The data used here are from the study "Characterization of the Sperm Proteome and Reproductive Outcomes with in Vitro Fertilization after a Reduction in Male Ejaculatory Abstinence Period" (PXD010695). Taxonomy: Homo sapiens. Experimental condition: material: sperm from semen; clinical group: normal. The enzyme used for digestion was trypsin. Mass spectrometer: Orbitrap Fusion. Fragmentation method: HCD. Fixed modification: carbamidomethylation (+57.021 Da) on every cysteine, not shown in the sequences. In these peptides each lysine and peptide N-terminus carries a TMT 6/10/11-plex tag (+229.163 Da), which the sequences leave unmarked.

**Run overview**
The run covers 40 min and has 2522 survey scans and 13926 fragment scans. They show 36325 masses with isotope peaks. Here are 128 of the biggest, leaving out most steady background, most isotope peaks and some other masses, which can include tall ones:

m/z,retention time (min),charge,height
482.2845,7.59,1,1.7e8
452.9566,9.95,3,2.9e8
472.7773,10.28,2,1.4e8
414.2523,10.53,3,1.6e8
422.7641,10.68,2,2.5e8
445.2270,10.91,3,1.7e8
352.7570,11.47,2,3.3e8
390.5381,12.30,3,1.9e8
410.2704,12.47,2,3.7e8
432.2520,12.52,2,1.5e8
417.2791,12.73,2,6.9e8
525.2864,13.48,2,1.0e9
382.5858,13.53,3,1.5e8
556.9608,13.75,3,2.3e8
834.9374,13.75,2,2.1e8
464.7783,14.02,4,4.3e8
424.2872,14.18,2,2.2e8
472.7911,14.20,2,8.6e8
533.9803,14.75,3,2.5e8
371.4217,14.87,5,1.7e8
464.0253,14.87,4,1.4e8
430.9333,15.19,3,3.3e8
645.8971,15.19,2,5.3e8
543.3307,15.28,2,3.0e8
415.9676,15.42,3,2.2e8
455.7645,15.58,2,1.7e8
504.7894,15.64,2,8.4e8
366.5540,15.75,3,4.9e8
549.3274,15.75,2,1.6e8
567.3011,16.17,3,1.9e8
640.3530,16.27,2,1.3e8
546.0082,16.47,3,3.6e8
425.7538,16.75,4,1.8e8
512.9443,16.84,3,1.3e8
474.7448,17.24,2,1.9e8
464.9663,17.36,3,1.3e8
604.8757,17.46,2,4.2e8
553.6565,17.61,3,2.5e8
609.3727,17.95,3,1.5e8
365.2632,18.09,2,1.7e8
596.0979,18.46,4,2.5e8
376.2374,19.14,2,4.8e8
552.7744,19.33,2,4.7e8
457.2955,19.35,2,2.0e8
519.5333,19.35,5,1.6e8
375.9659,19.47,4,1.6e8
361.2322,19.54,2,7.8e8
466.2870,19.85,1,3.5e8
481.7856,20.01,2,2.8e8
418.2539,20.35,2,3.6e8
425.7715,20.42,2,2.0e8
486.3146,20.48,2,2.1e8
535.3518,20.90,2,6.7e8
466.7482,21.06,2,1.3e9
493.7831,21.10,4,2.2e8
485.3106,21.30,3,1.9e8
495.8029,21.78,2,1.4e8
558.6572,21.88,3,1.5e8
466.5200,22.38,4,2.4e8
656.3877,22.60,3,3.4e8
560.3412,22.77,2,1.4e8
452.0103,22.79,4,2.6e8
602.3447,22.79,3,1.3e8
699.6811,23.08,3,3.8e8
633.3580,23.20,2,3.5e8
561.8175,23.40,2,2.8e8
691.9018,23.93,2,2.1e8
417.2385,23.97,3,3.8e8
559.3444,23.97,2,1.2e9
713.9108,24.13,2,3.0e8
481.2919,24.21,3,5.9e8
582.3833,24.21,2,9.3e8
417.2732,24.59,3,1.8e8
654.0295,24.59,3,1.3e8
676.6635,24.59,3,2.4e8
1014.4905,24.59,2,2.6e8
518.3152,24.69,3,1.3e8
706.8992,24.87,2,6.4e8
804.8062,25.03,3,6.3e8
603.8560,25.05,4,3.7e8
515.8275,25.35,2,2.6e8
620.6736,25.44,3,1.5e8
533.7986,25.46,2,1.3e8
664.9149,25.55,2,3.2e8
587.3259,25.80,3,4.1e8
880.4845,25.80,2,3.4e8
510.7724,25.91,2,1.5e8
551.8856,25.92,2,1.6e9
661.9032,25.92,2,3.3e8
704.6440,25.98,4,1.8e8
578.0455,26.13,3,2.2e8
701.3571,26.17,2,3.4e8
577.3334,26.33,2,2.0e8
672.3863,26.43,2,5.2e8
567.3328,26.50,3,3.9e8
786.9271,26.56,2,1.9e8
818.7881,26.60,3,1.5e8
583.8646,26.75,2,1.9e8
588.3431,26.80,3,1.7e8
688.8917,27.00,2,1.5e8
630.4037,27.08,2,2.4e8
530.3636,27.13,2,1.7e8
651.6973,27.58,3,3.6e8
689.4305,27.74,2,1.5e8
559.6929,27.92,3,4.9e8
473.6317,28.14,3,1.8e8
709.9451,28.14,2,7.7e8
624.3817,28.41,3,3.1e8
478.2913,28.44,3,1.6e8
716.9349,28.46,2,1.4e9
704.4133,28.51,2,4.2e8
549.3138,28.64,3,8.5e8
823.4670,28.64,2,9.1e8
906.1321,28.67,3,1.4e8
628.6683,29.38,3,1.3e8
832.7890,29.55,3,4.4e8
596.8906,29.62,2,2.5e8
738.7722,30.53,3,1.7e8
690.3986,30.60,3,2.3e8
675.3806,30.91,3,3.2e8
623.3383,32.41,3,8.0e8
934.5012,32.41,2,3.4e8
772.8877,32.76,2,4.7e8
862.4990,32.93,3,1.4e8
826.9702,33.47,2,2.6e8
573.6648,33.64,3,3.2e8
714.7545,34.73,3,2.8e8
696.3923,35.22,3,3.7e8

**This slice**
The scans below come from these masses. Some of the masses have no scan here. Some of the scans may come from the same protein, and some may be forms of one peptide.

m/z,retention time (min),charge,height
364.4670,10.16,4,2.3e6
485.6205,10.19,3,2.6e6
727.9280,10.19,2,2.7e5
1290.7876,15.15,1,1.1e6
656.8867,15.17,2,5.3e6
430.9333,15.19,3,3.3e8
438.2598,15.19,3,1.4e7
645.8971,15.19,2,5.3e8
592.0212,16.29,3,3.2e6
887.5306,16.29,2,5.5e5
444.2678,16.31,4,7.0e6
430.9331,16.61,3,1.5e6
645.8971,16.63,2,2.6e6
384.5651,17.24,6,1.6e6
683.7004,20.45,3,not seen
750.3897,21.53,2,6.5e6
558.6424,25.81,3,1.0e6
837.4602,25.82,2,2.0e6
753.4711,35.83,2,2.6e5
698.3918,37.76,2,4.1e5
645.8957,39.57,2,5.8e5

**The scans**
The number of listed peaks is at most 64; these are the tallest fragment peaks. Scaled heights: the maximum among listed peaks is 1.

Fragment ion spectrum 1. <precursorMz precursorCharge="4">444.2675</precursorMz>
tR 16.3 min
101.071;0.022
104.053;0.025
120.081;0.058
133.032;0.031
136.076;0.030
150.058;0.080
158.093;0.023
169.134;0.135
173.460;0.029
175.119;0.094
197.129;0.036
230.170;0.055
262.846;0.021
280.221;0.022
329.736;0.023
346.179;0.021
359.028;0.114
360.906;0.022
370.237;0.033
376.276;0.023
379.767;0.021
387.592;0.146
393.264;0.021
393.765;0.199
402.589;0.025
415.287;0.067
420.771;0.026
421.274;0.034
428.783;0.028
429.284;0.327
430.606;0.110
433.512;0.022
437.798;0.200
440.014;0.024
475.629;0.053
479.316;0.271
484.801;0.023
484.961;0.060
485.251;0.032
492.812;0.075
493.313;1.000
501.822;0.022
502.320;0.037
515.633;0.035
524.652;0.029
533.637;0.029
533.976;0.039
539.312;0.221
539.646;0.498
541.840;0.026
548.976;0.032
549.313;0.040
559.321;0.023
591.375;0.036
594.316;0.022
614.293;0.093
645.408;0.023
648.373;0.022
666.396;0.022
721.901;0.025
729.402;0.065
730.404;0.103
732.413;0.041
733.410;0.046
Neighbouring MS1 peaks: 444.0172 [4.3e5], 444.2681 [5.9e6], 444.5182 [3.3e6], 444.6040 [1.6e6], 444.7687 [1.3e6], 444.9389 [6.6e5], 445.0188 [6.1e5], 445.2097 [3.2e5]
Peptide: KKTDEYFR
Posterior probability: 90%
From: TBC1 domain family member 17 (TBC1D17, Q9HA65)
Peaks accounted for: imm. F 120.081 | imm. Y 136.076 | y1-NH3 158.093 | y1 175.119 | tag ion 230.170 | b4 3+ 387.592 | b5 3+ 430.606 | precursor-NH3 4+ 440.014 | b6 3+ 484.961 | y3 485.251 | y7 2+ 594.316 | y4 614.293 | b5 2+ 645.408

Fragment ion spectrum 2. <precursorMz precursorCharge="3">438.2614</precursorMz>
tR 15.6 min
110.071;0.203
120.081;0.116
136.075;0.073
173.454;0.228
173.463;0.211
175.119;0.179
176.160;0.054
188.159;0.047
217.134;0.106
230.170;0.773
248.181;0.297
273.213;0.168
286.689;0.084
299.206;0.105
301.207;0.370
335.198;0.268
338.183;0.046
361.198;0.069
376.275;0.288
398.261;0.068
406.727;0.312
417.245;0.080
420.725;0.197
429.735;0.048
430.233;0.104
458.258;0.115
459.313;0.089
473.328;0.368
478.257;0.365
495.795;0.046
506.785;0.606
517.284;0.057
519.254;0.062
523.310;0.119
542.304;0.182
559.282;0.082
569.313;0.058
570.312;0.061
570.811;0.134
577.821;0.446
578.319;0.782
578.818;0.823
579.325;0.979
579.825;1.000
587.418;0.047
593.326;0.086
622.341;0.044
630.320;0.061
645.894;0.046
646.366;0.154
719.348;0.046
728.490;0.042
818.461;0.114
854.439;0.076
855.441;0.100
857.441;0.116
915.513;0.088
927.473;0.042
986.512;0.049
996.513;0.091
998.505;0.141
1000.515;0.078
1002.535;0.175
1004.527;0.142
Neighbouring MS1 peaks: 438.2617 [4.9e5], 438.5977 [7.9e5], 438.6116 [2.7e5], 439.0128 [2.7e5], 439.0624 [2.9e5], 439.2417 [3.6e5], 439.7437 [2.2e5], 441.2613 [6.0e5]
Peptide: APPPPEPK and a sodium ion in place of a proton (+21.982 Da), position not fixed by the fragments
Posterior probability: 90%
From: Glyceraldehyde-3-phosphate dehydrogenase, testis-specific (GAPDHS, O14556)
Peaks accounted for: tag ion 230.170 | a1 273.213 | b1 301.207 | y1 376.275 | b2 398.261 | y6 2+ 458.258 | y2 473.328 | y7 2+ 506.785 | y5 818.461 | y6 915.513

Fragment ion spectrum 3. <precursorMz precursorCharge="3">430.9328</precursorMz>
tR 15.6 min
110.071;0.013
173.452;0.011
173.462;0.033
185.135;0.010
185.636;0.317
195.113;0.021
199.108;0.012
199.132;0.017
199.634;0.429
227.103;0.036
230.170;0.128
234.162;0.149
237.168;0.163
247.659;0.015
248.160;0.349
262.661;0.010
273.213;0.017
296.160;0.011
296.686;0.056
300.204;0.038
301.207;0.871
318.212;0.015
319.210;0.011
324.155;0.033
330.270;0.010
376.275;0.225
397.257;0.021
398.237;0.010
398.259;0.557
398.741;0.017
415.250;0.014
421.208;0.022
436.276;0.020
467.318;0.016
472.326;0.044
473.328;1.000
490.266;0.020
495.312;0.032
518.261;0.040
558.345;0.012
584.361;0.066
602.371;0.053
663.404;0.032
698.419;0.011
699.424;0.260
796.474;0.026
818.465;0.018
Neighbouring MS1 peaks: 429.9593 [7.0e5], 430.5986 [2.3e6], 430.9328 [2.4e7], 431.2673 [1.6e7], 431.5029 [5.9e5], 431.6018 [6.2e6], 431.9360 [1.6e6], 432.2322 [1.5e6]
Relative to scan 2, this peptide measures about 21.99 Da lighter. Recurring here: that scan's b1, b2, y1 and y2. Moved by the same mass: that scan's y5 to 796.474.
Peptide: APPPPEPK
Posterior probability: 99%
From: Glyceraldehyde-3-phosphate dehydrogenase, testis-specific (GAPDHS, O14556)
Peaks accounted for: int PP 195.113 | int PE-CO 199.108 | int PE 227.103 | tag ion 230.170 | y2 2+ 237.168 | a1 273.213 | b1 301.207 | int PPE 324.155 | y1 376.275 | b2 398.259 | y5 2+ 398.741 | int PPPE 421.208 | a3 467.318 | y2 473.328 | b3 495.312 | int PPPPE 518.261 | y3-H2O 584.361 | y3 602.371 | y4 699.424 | y5 796.474 | b6 818.465

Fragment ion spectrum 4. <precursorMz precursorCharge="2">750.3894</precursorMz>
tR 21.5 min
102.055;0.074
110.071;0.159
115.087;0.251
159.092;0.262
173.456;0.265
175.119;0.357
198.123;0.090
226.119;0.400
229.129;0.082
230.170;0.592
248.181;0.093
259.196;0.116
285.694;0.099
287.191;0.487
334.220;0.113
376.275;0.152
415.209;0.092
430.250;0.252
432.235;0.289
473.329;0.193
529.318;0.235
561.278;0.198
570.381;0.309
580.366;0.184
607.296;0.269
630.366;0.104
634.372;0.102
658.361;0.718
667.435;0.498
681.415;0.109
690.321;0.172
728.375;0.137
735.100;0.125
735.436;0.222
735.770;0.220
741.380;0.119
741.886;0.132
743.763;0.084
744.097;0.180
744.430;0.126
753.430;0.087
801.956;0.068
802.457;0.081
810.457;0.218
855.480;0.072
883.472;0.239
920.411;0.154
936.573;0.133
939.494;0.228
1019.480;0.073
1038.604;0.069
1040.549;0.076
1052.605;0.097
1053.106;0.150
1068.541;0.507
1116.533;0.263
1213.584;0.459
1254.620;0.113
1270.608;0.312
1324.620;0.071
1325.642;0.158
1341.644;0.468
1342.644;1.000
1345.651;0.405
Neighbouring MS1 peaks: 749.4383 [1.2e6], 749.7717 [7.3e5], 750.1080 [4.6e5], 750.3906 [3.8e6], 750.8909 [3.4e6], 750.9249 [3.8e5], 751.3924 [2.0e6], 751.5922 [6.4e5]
Peptide: GPPVTEEEWAR
Posterior probability: 99%
From: TBC1 domain family member 17 (TBC1D17, Q9HA65)
Peaks accounted for: imm. E 102.055 | imm. W 159.092 | y1 175.119 | y2-NH3 229.129 | tag ion 230.170 | a1 259.196 | b1 287.191 | y3-NH3 415.209 | y3 432.235 | y4 561.278 | b4 580.366 | y10 2+ 607.296 | b5 681.415 | y5 690.321 | precursor-H2O 2+ 741.380 | precursor-H2O 2+ isotope 741.886 | b6 810.457 | y7 920.411 | b7 939.494 | y8 1019.480 | a8 1040.549 | b8 1068.541 | y9 1116.533 | y10 1213.584 | b9 1254.620

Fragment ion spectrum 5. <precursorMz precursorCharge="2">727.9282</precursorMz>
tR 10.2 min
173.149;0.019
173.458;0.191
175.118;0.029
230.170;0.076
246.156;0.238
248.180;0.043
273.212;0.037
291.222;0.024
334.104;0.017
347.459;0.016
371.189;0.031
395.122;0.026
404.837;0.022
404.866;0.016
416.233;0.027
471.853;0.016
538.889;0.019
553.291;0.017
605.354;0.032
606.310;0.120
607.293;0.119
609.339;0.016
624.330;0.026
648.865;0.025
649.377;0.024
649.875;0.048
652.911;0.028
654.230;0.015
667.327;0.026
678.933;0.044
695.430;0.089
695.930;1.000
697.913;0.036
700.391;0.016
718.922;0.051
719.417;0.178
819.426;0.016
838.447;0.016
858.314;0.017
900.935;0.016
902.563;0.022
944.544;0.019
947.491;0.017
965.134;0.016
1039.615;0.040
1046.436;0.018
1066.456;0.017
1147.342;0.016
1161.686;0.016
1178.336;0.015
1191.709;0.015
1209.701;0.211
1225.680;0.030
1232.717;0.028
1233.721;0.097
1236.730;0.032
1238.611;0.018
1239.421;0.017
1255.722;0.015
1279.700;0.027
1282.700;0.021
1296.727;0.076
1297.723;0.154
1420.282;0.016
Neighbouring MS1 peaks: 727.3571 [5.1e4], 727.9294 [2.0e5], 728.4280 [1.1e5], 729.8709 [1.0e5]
Peptide: GEHALKDAR
Posterior probability: 98%
From: Keratin, type II cytoskeletal 2 epidermal (KRT2, P35908) (or a close relative), a common contaminant
Peaks accounted for: y1 175.118 | tag ion 230.170 | y2 246.156 | b2 416.233 | b3 553.291 | b7 2+ 605.354 | b4-H2O 606.310 | b4 624.330 | precursor-H2O 2+ 718.922 | precursor-NH3 2+ 719.417 | y6 902.563 | y7 1039.615 | b7 1209.701

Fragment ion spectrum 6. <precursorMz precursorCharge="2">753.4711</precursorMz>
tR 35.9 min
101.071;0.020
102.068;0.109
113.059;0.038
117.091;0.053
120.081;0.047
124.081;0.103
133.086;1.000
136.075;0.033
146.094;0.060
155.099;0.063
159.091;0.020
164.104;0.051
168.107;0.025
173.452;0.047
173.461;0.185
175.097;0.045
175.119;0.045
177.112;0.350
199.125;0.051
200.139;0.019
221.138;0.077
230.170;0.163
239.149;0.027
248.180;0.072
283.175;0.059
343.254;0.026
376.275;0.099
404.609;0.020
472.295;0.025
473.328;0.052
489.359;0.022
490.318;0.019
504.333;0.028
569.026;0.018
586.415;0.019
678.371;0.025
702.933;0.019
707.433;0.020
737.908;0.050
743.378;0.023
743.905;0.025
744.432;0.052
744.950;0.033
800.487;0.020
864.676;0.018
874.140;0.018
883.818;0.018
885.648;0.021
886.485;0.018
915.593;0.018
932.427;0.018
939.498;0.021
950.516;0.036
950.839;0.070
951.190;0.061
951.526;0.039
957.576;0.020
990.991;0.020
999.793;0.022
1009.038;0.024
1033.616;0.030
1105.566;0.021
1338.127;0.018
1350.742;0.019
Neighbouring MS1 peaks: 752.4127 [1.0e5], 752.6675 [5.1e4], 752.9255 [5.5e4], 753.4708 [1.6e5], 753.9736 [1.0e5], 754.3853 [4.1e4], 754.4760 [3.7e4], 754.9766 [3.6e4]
Peptide: no reliable match

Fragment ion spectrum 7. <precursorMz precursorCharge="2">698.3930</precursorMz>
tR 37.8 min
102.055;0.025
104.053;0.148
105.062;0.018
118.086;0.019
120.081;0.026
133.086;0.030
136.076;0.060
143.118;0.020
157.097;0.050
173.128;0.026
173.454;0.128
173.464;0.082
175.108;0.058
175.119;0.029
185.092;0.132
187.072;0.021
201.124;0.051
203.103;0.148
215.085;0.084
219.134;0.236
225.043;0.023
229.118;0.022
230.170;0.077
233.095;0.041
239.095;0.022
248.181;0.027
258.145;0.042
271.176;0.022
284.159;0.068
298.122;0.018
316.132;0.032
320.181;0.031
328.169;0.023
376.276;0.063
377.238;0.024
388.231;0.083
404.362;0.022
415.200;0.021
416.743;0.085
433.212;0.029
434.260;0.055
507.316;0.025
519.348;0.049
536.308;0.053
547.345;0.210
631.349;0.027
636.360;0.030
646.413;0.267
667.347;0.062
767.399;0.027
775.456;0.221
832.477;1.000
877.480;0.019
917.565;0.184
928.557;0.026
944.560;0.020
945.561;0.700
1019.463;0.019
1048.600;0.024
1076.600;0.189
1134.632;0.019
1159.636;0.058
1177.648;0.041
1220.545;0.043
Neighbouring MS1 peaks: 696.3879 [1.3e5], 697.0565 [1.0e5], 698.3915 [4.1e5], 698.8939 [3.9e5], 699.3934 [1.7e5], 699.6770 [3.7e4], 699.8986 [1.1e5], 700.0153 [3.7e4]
Peptide: FGIVEGLMTTV
Posterior probability: 99%
From: Glyceraldehyde-3-phosphate dehydrogenase, testis-specific (GAPDHS, O14556) (or a close relative)
Peaks accounted for: imm. E 102.055 | imm. M 104.053 | y1 118.086 | imm. F 120.081 | int TT-CO 175.108 | int TT-H2O 185.092 | int EG 187.072 | y2-H2O 201.124 | int TT 203.103 | int MT-H2O 215.085 | y2 219.134 | int VE 229.118 | tag ion 230.170 | int MT 233.095 | y3 320.181 | b1 377.238 | y4-H2O 433.212 | b2 434.260 | a3 519.348 | b3 547.345 | b4 646.413 | b5 775.456 | b6 832.477 | a7 917.565 | b7 945.561 | a8 1048.600 | b8 1076.600 | b9-H2O 1159.636 | b9 1177.648

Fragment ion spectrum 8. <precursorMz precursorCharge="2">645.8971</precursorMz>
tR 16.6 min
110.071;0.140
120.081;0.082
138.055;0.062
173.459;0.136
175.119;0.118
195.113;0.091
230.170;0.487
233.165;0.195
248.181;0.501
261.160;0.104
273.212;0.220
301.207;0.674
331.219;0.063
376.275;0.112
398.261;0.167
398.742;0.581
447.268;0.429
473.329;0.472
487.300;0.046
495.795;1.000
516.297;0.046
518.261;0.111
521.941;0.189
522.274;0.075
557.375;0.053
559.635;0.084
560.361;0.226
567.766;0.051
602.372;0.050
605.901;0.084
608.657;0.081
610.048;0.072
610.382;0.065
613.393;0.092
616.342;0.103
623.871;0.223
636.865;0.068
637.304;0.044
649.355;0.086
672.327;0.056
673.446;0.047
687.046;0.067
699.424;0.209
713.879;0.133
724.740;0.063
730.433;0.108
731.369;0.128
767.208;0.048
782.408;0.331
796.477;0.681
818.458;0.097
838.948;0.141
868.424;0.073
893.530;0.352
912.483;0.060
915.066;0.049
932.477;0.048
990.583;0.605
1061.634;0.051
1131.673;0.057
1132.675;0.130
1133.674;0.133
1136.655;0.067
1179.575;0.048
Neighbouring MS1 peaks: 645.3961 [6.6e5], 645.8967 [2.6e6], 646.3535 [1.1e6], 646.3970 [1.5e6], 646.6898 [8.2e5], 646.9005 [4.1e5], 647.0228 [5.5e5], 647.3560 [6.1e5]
The same neutral mass as scan 3, at another charge. The peaks in common include that scan's b2, b6, y1, y2, y3, y4, y5 and y5 2+.
Peptide: APPPPEPK
Posterior probability: 99%
From: Glyceraldehyde-3-phosphate dehydrogenase, testis-specific (GAPDHS, O14556)
Peaks accounted for: int PP 195.113 | tag ion 230.170 | a1 273.212 | b1 301.207 | y1 376.275 | b2 398.261 | y5 2+ 398.742 | y6 2+ 447.268 | y2 473.329 | y7 2+ 495.795 | int PPPPE 518.261 | y3 602.372 | y4 699.424 | y5 796.477 | b6 818.458 | y6 893.530 | y7 990.583

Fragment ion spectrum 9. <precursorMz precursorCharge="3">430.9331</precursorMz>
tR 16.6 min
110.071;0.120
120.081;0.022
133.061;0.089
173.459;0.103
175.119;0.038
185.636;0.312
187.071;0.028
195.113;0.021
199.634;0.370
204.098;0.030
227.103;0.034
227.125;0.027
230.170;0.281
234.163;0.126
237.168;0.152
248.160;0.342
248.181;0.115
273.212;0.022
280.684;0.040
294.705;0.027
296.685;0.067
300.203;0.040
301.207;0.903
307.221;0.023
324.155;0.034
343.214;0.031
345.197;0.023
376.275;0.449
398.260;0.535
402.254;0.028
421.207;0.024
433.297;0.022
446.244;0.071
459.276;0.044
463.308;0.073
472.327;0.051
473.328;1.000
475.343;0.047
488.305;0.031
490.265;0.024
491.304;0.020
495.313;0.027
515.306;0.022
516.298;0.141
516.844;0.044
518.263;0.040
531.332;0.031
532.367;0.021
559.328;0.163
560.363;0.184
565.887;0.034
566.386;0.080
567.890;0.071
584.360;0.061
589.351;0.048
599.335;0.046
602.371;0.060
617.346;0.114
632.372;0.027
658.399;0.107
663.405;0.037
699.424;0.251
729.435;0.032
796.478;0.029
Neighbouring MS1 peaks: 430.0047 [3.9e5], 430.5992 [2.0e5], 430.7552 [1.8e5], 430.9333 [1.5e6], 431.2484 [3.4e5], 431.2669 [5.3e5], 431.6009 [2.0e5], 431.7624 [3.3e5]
The same precursor as scan 3. Shared peaks include that scan's b2, b3, y1, y2, y2 2+, y3, y4 and y5.
Peptide: APPPPEPK
Posterior probability: 99%
From: Glyceraldehyde-3-phosphate dehydrogenase, testis-specific (GAPDHS, O14556)
Peaks accounted for: int PP 195.113 | int PE 227.103 | tag ion 230.170 | y2 2+ 237.168 | a1 273.212 | b1 301.207 | int PPE 324.155 | y1 376.275 | b2 398.260 | int PPPE 421.207 | y2 473.328 | b3 495.313 | int PPPPE 518.263 | y3-H2O 584.360 | y3 602.371 | y4 699.424 | y5 796.478

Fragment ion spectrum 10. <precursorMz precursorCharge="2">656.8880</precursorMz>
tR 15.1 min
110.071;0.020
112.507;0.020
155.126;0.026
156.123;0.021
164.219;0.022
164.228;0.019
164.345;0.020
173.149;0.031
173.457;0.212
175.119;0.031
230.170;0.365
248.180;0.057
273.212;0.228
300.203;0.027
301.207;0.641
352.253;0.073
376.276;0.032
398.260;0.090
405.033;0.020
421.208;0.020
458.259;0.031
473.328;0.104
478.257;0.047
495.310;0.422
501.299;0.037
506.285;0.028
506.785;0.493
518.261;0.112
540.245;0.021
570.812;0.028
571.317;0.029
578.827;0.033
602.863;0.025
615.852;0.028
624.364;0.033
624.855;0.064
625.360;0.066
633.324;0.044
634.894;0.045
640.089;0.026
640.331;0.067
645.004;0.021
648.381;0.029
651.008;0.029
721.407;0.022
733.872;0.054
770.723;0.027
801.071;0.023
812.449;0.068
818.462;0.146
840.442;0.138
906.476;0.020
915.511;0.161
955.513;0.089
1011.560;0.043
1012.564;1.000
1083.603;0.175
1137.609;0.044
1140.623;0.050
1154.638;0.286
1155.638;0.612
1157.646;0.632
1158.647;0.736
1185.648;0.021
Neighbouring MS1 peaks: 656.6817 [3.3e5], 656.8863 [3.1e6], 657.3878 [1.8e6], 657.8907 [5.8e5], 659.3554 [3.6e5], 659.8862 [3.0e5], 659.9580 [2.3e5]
Same neutral mass as scan 2, in a different charge state and at about the same time. The peaks in common include scan 2's b1, b2, y1, y2, y5, y6, y6 2+ and y7 2+.
Peptide: APPPPEPK plus a sodium ion in place of a proton (+21.982 Da), site not determined
Posterior probability: 90%
From: Glyceraldehyde-3-phosphate dehydrogenase, testis-specific (GAPDHS, O14556)
Peaks accounted for: tag ion 230.170 | a1 273.212 | b1 301.207 | y1 376.276 | b2 398.260 | y6 2+ 458.259 | y2 473.328 | b3 495.310 | y7 2+ 506.785 | int PPPPE[+21.9819] 540.245 | y4 721.407 | a6 812.449 | y5 818.462 | b6 840.442 | y6 915.511 | y7 1012.564

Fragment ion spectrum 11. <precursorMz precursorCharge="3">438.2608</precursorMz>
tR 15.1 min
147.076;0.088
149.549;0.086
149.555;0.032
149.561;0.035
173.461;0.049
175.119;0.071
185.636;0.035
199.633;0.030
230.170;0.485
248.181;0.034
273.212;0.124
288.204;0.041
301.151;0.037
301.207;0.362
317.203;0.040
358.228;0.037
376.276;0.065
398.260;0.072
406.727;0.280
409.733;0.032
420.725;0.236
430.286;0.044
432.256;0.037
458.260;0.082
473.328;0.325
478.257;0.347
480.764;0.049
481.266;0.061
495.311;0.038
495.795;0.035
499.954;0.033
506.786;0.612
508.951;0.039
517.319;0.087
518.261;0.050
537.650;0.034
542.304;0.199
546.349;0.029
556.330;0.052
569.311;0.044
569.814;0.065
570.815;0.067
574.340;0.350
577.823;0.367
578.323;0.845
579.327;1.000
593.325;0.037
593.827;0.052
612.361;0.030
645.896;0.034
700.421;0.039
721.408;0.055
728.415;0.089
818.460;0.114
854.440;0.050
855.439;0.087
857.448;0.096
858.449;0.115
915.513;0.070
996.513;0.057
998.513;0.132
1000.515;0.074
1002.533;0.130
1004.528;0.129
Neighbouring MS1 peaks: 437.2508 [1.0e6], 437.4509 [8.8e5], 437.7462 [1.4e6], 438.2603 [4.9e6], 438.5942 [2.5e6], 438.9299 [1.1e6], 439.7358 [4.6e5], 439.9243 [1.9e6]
Same neutral mass as scan 10, in a different charge state and at about the same time. The peaks in common include that scan's b3, y1, y2, y4, y5, y6, y6 2+ and y7 2+.
Peptide: APPPPEPK, carrying a sodium ion in place of a proton (+21.982 Da) at an undetermined site
Posterior probability: 90%
From: Glyceraldehyde-3-phosphate dehydrogenase, testis-specific (GAPDHS, O14556)
Peaks accounted for: tag ion 230.170 | a1 273.212 | b1 301.207 | y1 376.276 | b2 398.260 | y5 2+ 409.733 | precursor-H2O 3+ 432.256 | y6 2+ 458.260 | y2 473.328 | b3 495.311 | y7 2+ 506.786 | y4 721.408 | y5 818.460 | y6 915.513

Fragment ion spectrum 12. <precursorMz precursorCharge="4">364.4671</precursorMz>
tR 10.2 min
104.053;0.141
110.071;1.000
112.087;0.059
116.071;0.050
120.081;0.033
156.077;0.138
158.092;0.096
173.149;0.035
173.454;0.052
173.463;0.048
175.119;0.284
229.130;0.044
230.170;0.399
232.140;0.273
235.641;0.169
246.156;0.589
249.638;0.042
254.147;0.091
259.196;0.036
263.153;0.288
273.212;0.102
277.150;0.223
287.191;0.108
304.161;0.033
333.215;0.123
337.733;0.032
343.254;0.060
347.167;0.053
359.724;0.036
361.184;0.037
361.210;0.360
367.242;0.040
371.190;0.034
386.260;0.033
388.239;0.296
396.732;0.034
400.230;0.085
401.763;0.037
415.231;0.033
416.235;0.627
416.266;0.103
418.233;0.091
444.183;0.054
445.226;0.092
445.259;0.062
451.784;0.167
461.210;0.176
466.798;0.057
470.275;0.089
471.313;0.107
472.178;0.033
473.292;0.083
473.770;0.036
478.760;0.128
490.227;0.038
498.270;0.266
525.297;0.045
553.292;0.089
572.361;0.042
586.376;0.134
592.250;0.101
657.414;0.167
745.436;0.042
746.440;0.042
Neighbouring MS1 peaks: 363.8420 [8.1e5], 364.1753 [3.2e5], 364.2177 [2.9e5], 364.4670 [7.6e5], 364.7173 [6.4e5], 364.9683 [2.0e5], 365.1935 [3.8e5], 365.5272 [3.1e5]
The same neutral mass as scan 5, in a different charge state and at about the same time. Shared peaks include scan 5's b2, b3, y1 and y2.
Peptide: GEHALKDAR
Posterior probability: 99%
From: Keratin, type II cytoskeletal 2 epidermal (KRT2, P35908) (or a close relative), a common contaminant
Peaks accounted for: imm. H 110.071 | imm. R-NH3 112.087 | y1-NH3 158.092 | y1 175.119 | y2-NH3 229.130 | tag ion 230.170 | y2 246.156 | a1 259.196 | b3 2+ 277.150 | b1 287.191 | y4 2+ 359.724 | y3 361.184 | a2 388.239 | b2 416.235 | y5 2+ 416.266 | y6 2+ 451.784 | int KD 473.292 | a3 525.297 | b3 553.292 | int LKD 586.376 | int ALKD 657.414

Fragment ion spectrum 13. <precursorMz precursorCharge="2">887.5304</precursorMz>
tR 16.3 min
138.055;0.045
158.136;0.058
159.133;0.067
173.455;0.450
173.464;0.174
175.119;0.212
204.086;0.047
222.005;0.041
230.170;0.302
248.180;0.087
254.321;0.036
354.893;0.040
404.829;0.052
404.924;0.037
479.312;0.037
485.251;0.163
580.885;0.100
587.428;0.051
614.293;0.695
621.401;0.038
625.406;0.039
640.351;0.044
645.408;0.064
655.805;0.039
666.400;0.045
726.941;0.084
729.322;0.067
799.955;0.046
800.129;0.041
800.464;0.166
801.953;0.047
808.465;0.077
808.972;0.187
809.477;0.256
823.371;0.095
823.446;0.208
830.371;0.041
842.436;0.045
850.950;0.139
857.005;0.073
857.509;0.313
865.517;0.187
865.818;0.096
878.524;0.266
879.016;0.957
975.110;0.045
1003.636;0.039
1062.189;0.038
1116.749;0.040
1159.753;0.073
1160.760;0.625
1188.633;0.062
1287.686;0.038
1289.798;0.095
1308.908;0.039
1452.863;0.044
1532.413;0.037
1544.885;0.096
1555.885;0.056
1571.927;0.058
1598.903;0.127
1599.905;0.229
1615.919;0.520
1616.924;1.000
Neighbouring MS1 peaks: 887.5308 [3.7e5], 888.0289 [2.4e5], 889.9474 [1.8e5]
Same neutral mass as scan 1, in a different charge state and at about the same time. Shared peaks include scan 1's b5 2+, y1, y3 and y4.
Peptide: KKTDEYFR
Posterior probability: 99%
From: TBC1 domain family member 17 (TBC1D17, Q9HA65)
Peaks accounted for: y1 175.119 | tag ion 230.170 | y3 485.251 | b4 2+ 580.885 | b1 587.428 | y4 614.293 | b5 2+ 645.408 | b6 2+ 726.941 | y5 729.322 | b7 2+ 800.464 | y6 830.371 | precursor-H2O 2+ 878.524 | precursor-NH3 2+ 879.016 | b4 1160.760 | b5 1289.798 | b6 1452.863

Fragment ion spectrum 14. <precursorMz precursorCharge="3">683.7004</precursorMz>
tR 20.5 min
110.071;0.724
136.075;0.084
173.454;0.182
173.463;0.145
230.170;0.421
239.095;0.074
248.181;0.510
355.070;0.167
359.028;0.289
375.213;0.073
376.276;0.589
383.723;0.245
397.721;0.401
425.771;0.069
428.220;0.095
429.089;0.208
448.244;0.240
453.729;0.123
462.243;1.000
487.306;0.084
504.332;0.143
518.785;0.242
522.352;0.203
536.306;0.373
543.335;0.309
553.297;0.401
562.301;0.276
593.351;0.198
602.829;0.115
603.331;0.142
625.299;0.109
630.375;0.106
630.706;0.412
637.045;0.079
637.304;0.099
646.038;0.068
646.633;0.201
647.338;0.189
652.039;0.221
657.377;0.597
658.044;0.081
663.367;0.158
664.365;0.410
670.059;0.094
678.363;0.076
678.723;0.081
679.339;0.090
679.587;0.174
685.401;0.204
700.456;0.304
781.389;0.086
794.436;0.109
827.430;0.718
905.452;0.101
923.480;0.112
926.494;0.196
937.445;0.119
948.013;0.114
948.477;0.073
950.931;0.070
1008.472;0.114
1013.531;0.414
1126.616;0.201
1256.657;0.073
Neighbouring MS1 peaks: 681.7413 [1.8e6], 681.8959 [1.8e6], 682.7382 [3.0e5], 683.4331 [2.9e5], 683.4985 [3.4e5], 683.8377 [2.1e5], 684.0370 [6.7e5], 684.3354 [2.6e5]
Peptide: VVDNHEISVYQCK
Posterior probability: 99%
From: Glyceraldehyde-3-phosphate dehydrogenase, testis-specific (GAPDHS, O14556)
Peaks accounted for: imm. H 110.071 | imm. Y 136.075 | tag ion 230.170 | y1 376.276 | b5 2+ 397.721 | b6-NH3 2+ 453.729 | b6 2+ 462.243 | b7 2+ 518.785 | y2 536.306 | b3 543.335 | b8-H2O 2+ 553.297 | b8 2+ 562.301 | b9-H2O 2+ 602.829 | b9-H2O 2+ isotope 603.331 | y3-NH3 647.338 | b4 657.377 | y3 664.365 | b5 794.436 | y4 827.430 | b6 923.480 | y5 926.494 | y6 1013.531 | y7 1126.616

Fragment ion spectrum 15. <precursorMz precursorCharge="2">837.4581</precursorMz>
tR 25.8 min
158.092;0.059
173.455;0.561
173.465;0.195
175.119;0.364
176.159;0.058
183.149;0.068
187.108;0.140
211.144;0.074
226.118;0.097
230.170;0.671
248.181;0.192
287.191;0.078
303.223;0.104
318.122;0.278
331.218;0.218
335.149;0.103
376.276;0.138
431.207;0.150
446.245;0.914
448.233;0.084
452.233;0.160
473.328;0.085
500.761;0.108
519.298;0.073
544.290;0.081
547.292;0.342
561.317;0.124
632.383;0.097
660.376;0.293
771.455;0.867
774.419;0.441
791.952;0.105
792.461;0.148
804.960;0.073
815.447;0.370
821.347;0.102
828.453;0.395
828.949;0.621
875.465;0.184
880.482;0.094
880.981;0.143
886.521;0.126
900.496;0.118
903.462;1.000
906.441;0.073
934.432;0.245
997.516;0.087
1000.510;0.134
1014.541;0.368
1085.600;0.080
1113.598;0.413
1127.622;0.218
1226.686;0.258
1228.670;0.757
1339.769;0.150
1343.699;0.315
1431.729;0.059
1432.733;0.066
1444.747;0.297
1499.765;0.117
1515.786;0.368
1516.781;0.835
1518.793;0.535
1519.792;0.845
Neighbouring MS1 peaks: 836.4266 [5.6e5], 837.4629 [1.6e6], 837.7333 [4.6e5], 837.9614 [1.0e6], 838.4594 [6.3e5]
Peptide: TDTINEPILLCR
Posterior probability: 99%
From: Asparagine--tRNA ligase, cytoplasmic (NARS1, O43776)
Peaks accounted for: y1-NH3 158.092 | y1 175.119 | int PI-CO 183.149 | int PI 211.144 | tag ion 230.170 | a1 303.223 | y2-NH3 318.122 | b1 331.218 | y2 335.149 | y3-NH3 431.207 | b2 446.245 | y3 448.233 | a3 519.298 | y4-NH3 544.290 | b3 547.292 | y4 561.317 | a4 632.383 | b4 660.376 | y6 771.455 | b5 774.419 | precursor-H2O 2+ 828.453 | precursor-NH3 2+ 828.949 | a6 875.465 | y7 900.496 | b6 903.462 | y8-NH3 997.516 | b7 1000.510 | y8 1014.541 | a8 1085.600 | b8 1113.598 | y9 1127.622 | b9 1226.686 | y10 1228.670 | b10 1339.769 | y11 1343.699

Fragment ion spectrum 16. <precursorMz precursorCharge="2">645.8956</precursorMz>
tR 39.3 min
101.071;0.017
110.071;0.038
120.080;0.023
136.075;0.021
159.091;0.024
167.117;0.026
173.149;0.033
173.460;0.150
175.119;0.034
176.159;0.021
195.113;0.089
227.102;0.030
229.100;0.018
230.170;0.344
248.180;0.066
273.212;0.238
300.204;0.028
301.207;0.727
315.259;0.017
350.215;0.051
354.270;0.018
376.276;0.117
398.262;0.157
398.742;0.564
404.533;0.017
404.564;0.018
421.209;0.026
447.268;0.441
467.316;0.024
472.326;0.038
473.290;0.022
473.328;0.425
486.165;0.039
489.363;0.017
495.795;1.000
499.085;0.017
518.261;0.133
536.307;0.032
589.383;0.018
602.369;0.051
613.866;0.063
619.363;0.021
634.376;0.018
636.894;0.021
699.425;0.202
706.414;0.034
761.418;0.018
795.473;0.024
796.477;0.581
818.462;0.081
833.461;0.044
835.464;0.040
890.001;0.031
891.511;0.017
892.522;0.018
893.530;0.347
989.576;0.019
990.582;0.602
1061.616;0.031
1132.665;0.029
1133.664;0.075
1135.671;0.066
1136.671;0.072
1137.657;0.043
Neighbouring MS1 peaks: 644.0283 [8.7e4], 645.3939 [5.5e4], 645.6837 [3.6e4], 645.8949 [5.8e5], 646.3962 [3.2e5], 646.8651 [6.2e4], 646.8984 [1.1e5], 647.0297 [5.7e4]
Same neutral mass as scan 3, in a different charge state, but 24 min later. Recurring here: scan 3's b2, b6, y1, y2, y3, y4, y5 and y5 2+.
Peptide: APPPPEPK
Posterior probability: 99%
From: Glyceraldehyde-3-phosphate dehydrogenase, testis-specific (GAPDHS, O14556)
Peaks accounted for: int PP-CO 167.117 | int PP 195.113 | int PE 227.102 | tag ion 230.170 | a1 273.212 | b1 301.207 | y4 2+ 350.215 | y1 376.276 | b2 398.262 | y5 2+ 398.742 | int PPPE 421.209 | y6 2+ 447.268 | a3 467.316 | y2 473.328 | y7 2+ 495.795 | int PPPPE 518.261 | y3 602.369 | precursor-H2O 2+ 636.894 | y4 699.425 | y5 796.477 | b6 818.462 | y6 893.530 | y7 990.582

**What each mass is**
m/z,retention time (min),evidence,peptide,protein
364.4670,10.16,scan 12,GEHALKDAR,"KRT2 (or a close relative), a contaminant"
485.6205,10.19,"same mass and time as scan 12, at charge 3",GEHALKDAR,"KRT2 (or a close relative), a contaminant"
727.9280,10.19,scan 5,GEHALKDAR,"KRT2 (or a close relative), a contaminant"
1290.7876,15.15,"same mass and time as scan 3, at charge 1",APPPPEPK,GAPDHS
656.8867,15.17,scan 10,APPPPEPK with a sodium ion in place of a proton (+21.982 Da) (unlocalised),GAPDHS
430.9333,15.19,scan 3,APPPPEPK,GAPDHS
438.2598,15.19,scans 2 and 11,APPPPEPK with a sodium ion in place of a proton (+21.982 Da); the site is not settled,GAPDHS
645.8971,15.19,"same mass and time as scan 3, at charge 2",APPPPEPK,GAPDHS
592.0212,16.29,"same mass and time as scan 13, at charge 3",KKTDEYFR,TBC1D17
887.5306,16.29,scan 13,KKTDEYFR,TBC1D17
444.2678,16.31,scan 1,KKTDEYFR,TBC1D17
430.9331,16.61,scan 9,APPPPEPK,GAPDHS
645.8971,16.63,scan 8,APPPPEPK,GAPDHS
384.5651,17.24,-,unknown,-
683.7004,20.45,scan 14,VVDNHEISVYQCK,GAPDHS
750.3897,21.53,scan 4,GPPVTEEEWAR,TBC1D17
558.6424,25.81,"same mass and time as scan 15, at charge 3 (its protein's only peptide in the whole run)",TDTINEPILLCR,NARS1 (rests on one peptide)
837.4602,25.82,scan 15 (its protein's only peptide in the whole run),TDTINEPILLCR,NARS1 (rests on one peptide)
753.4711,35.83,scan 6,unknown,-
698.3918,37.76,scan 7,FGIVEGLMTTV,GAPDHS (or a close relative)
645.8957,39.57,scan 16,APPPPEPK,GAPDHS

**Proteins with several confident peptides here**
- Scans 1, 4 and 13: 2 peptides of TBC1 domain family member 17 (TBC1D17, Q9HA65). These scans cover residues 278-288 and 342-349 of its 648 residues.
- Scans 2, 3, 7, 8, 9, 10, 11, 14 and 16: 3 peptides of Glyceraldehyde-3-phosphate dehydrogenase, testis-specific (GAPDHS, O14556). These scans cover residues 26-33, 139-151 and 240-250 of its 408 residues. 1 of the peptides could also come from a close relative.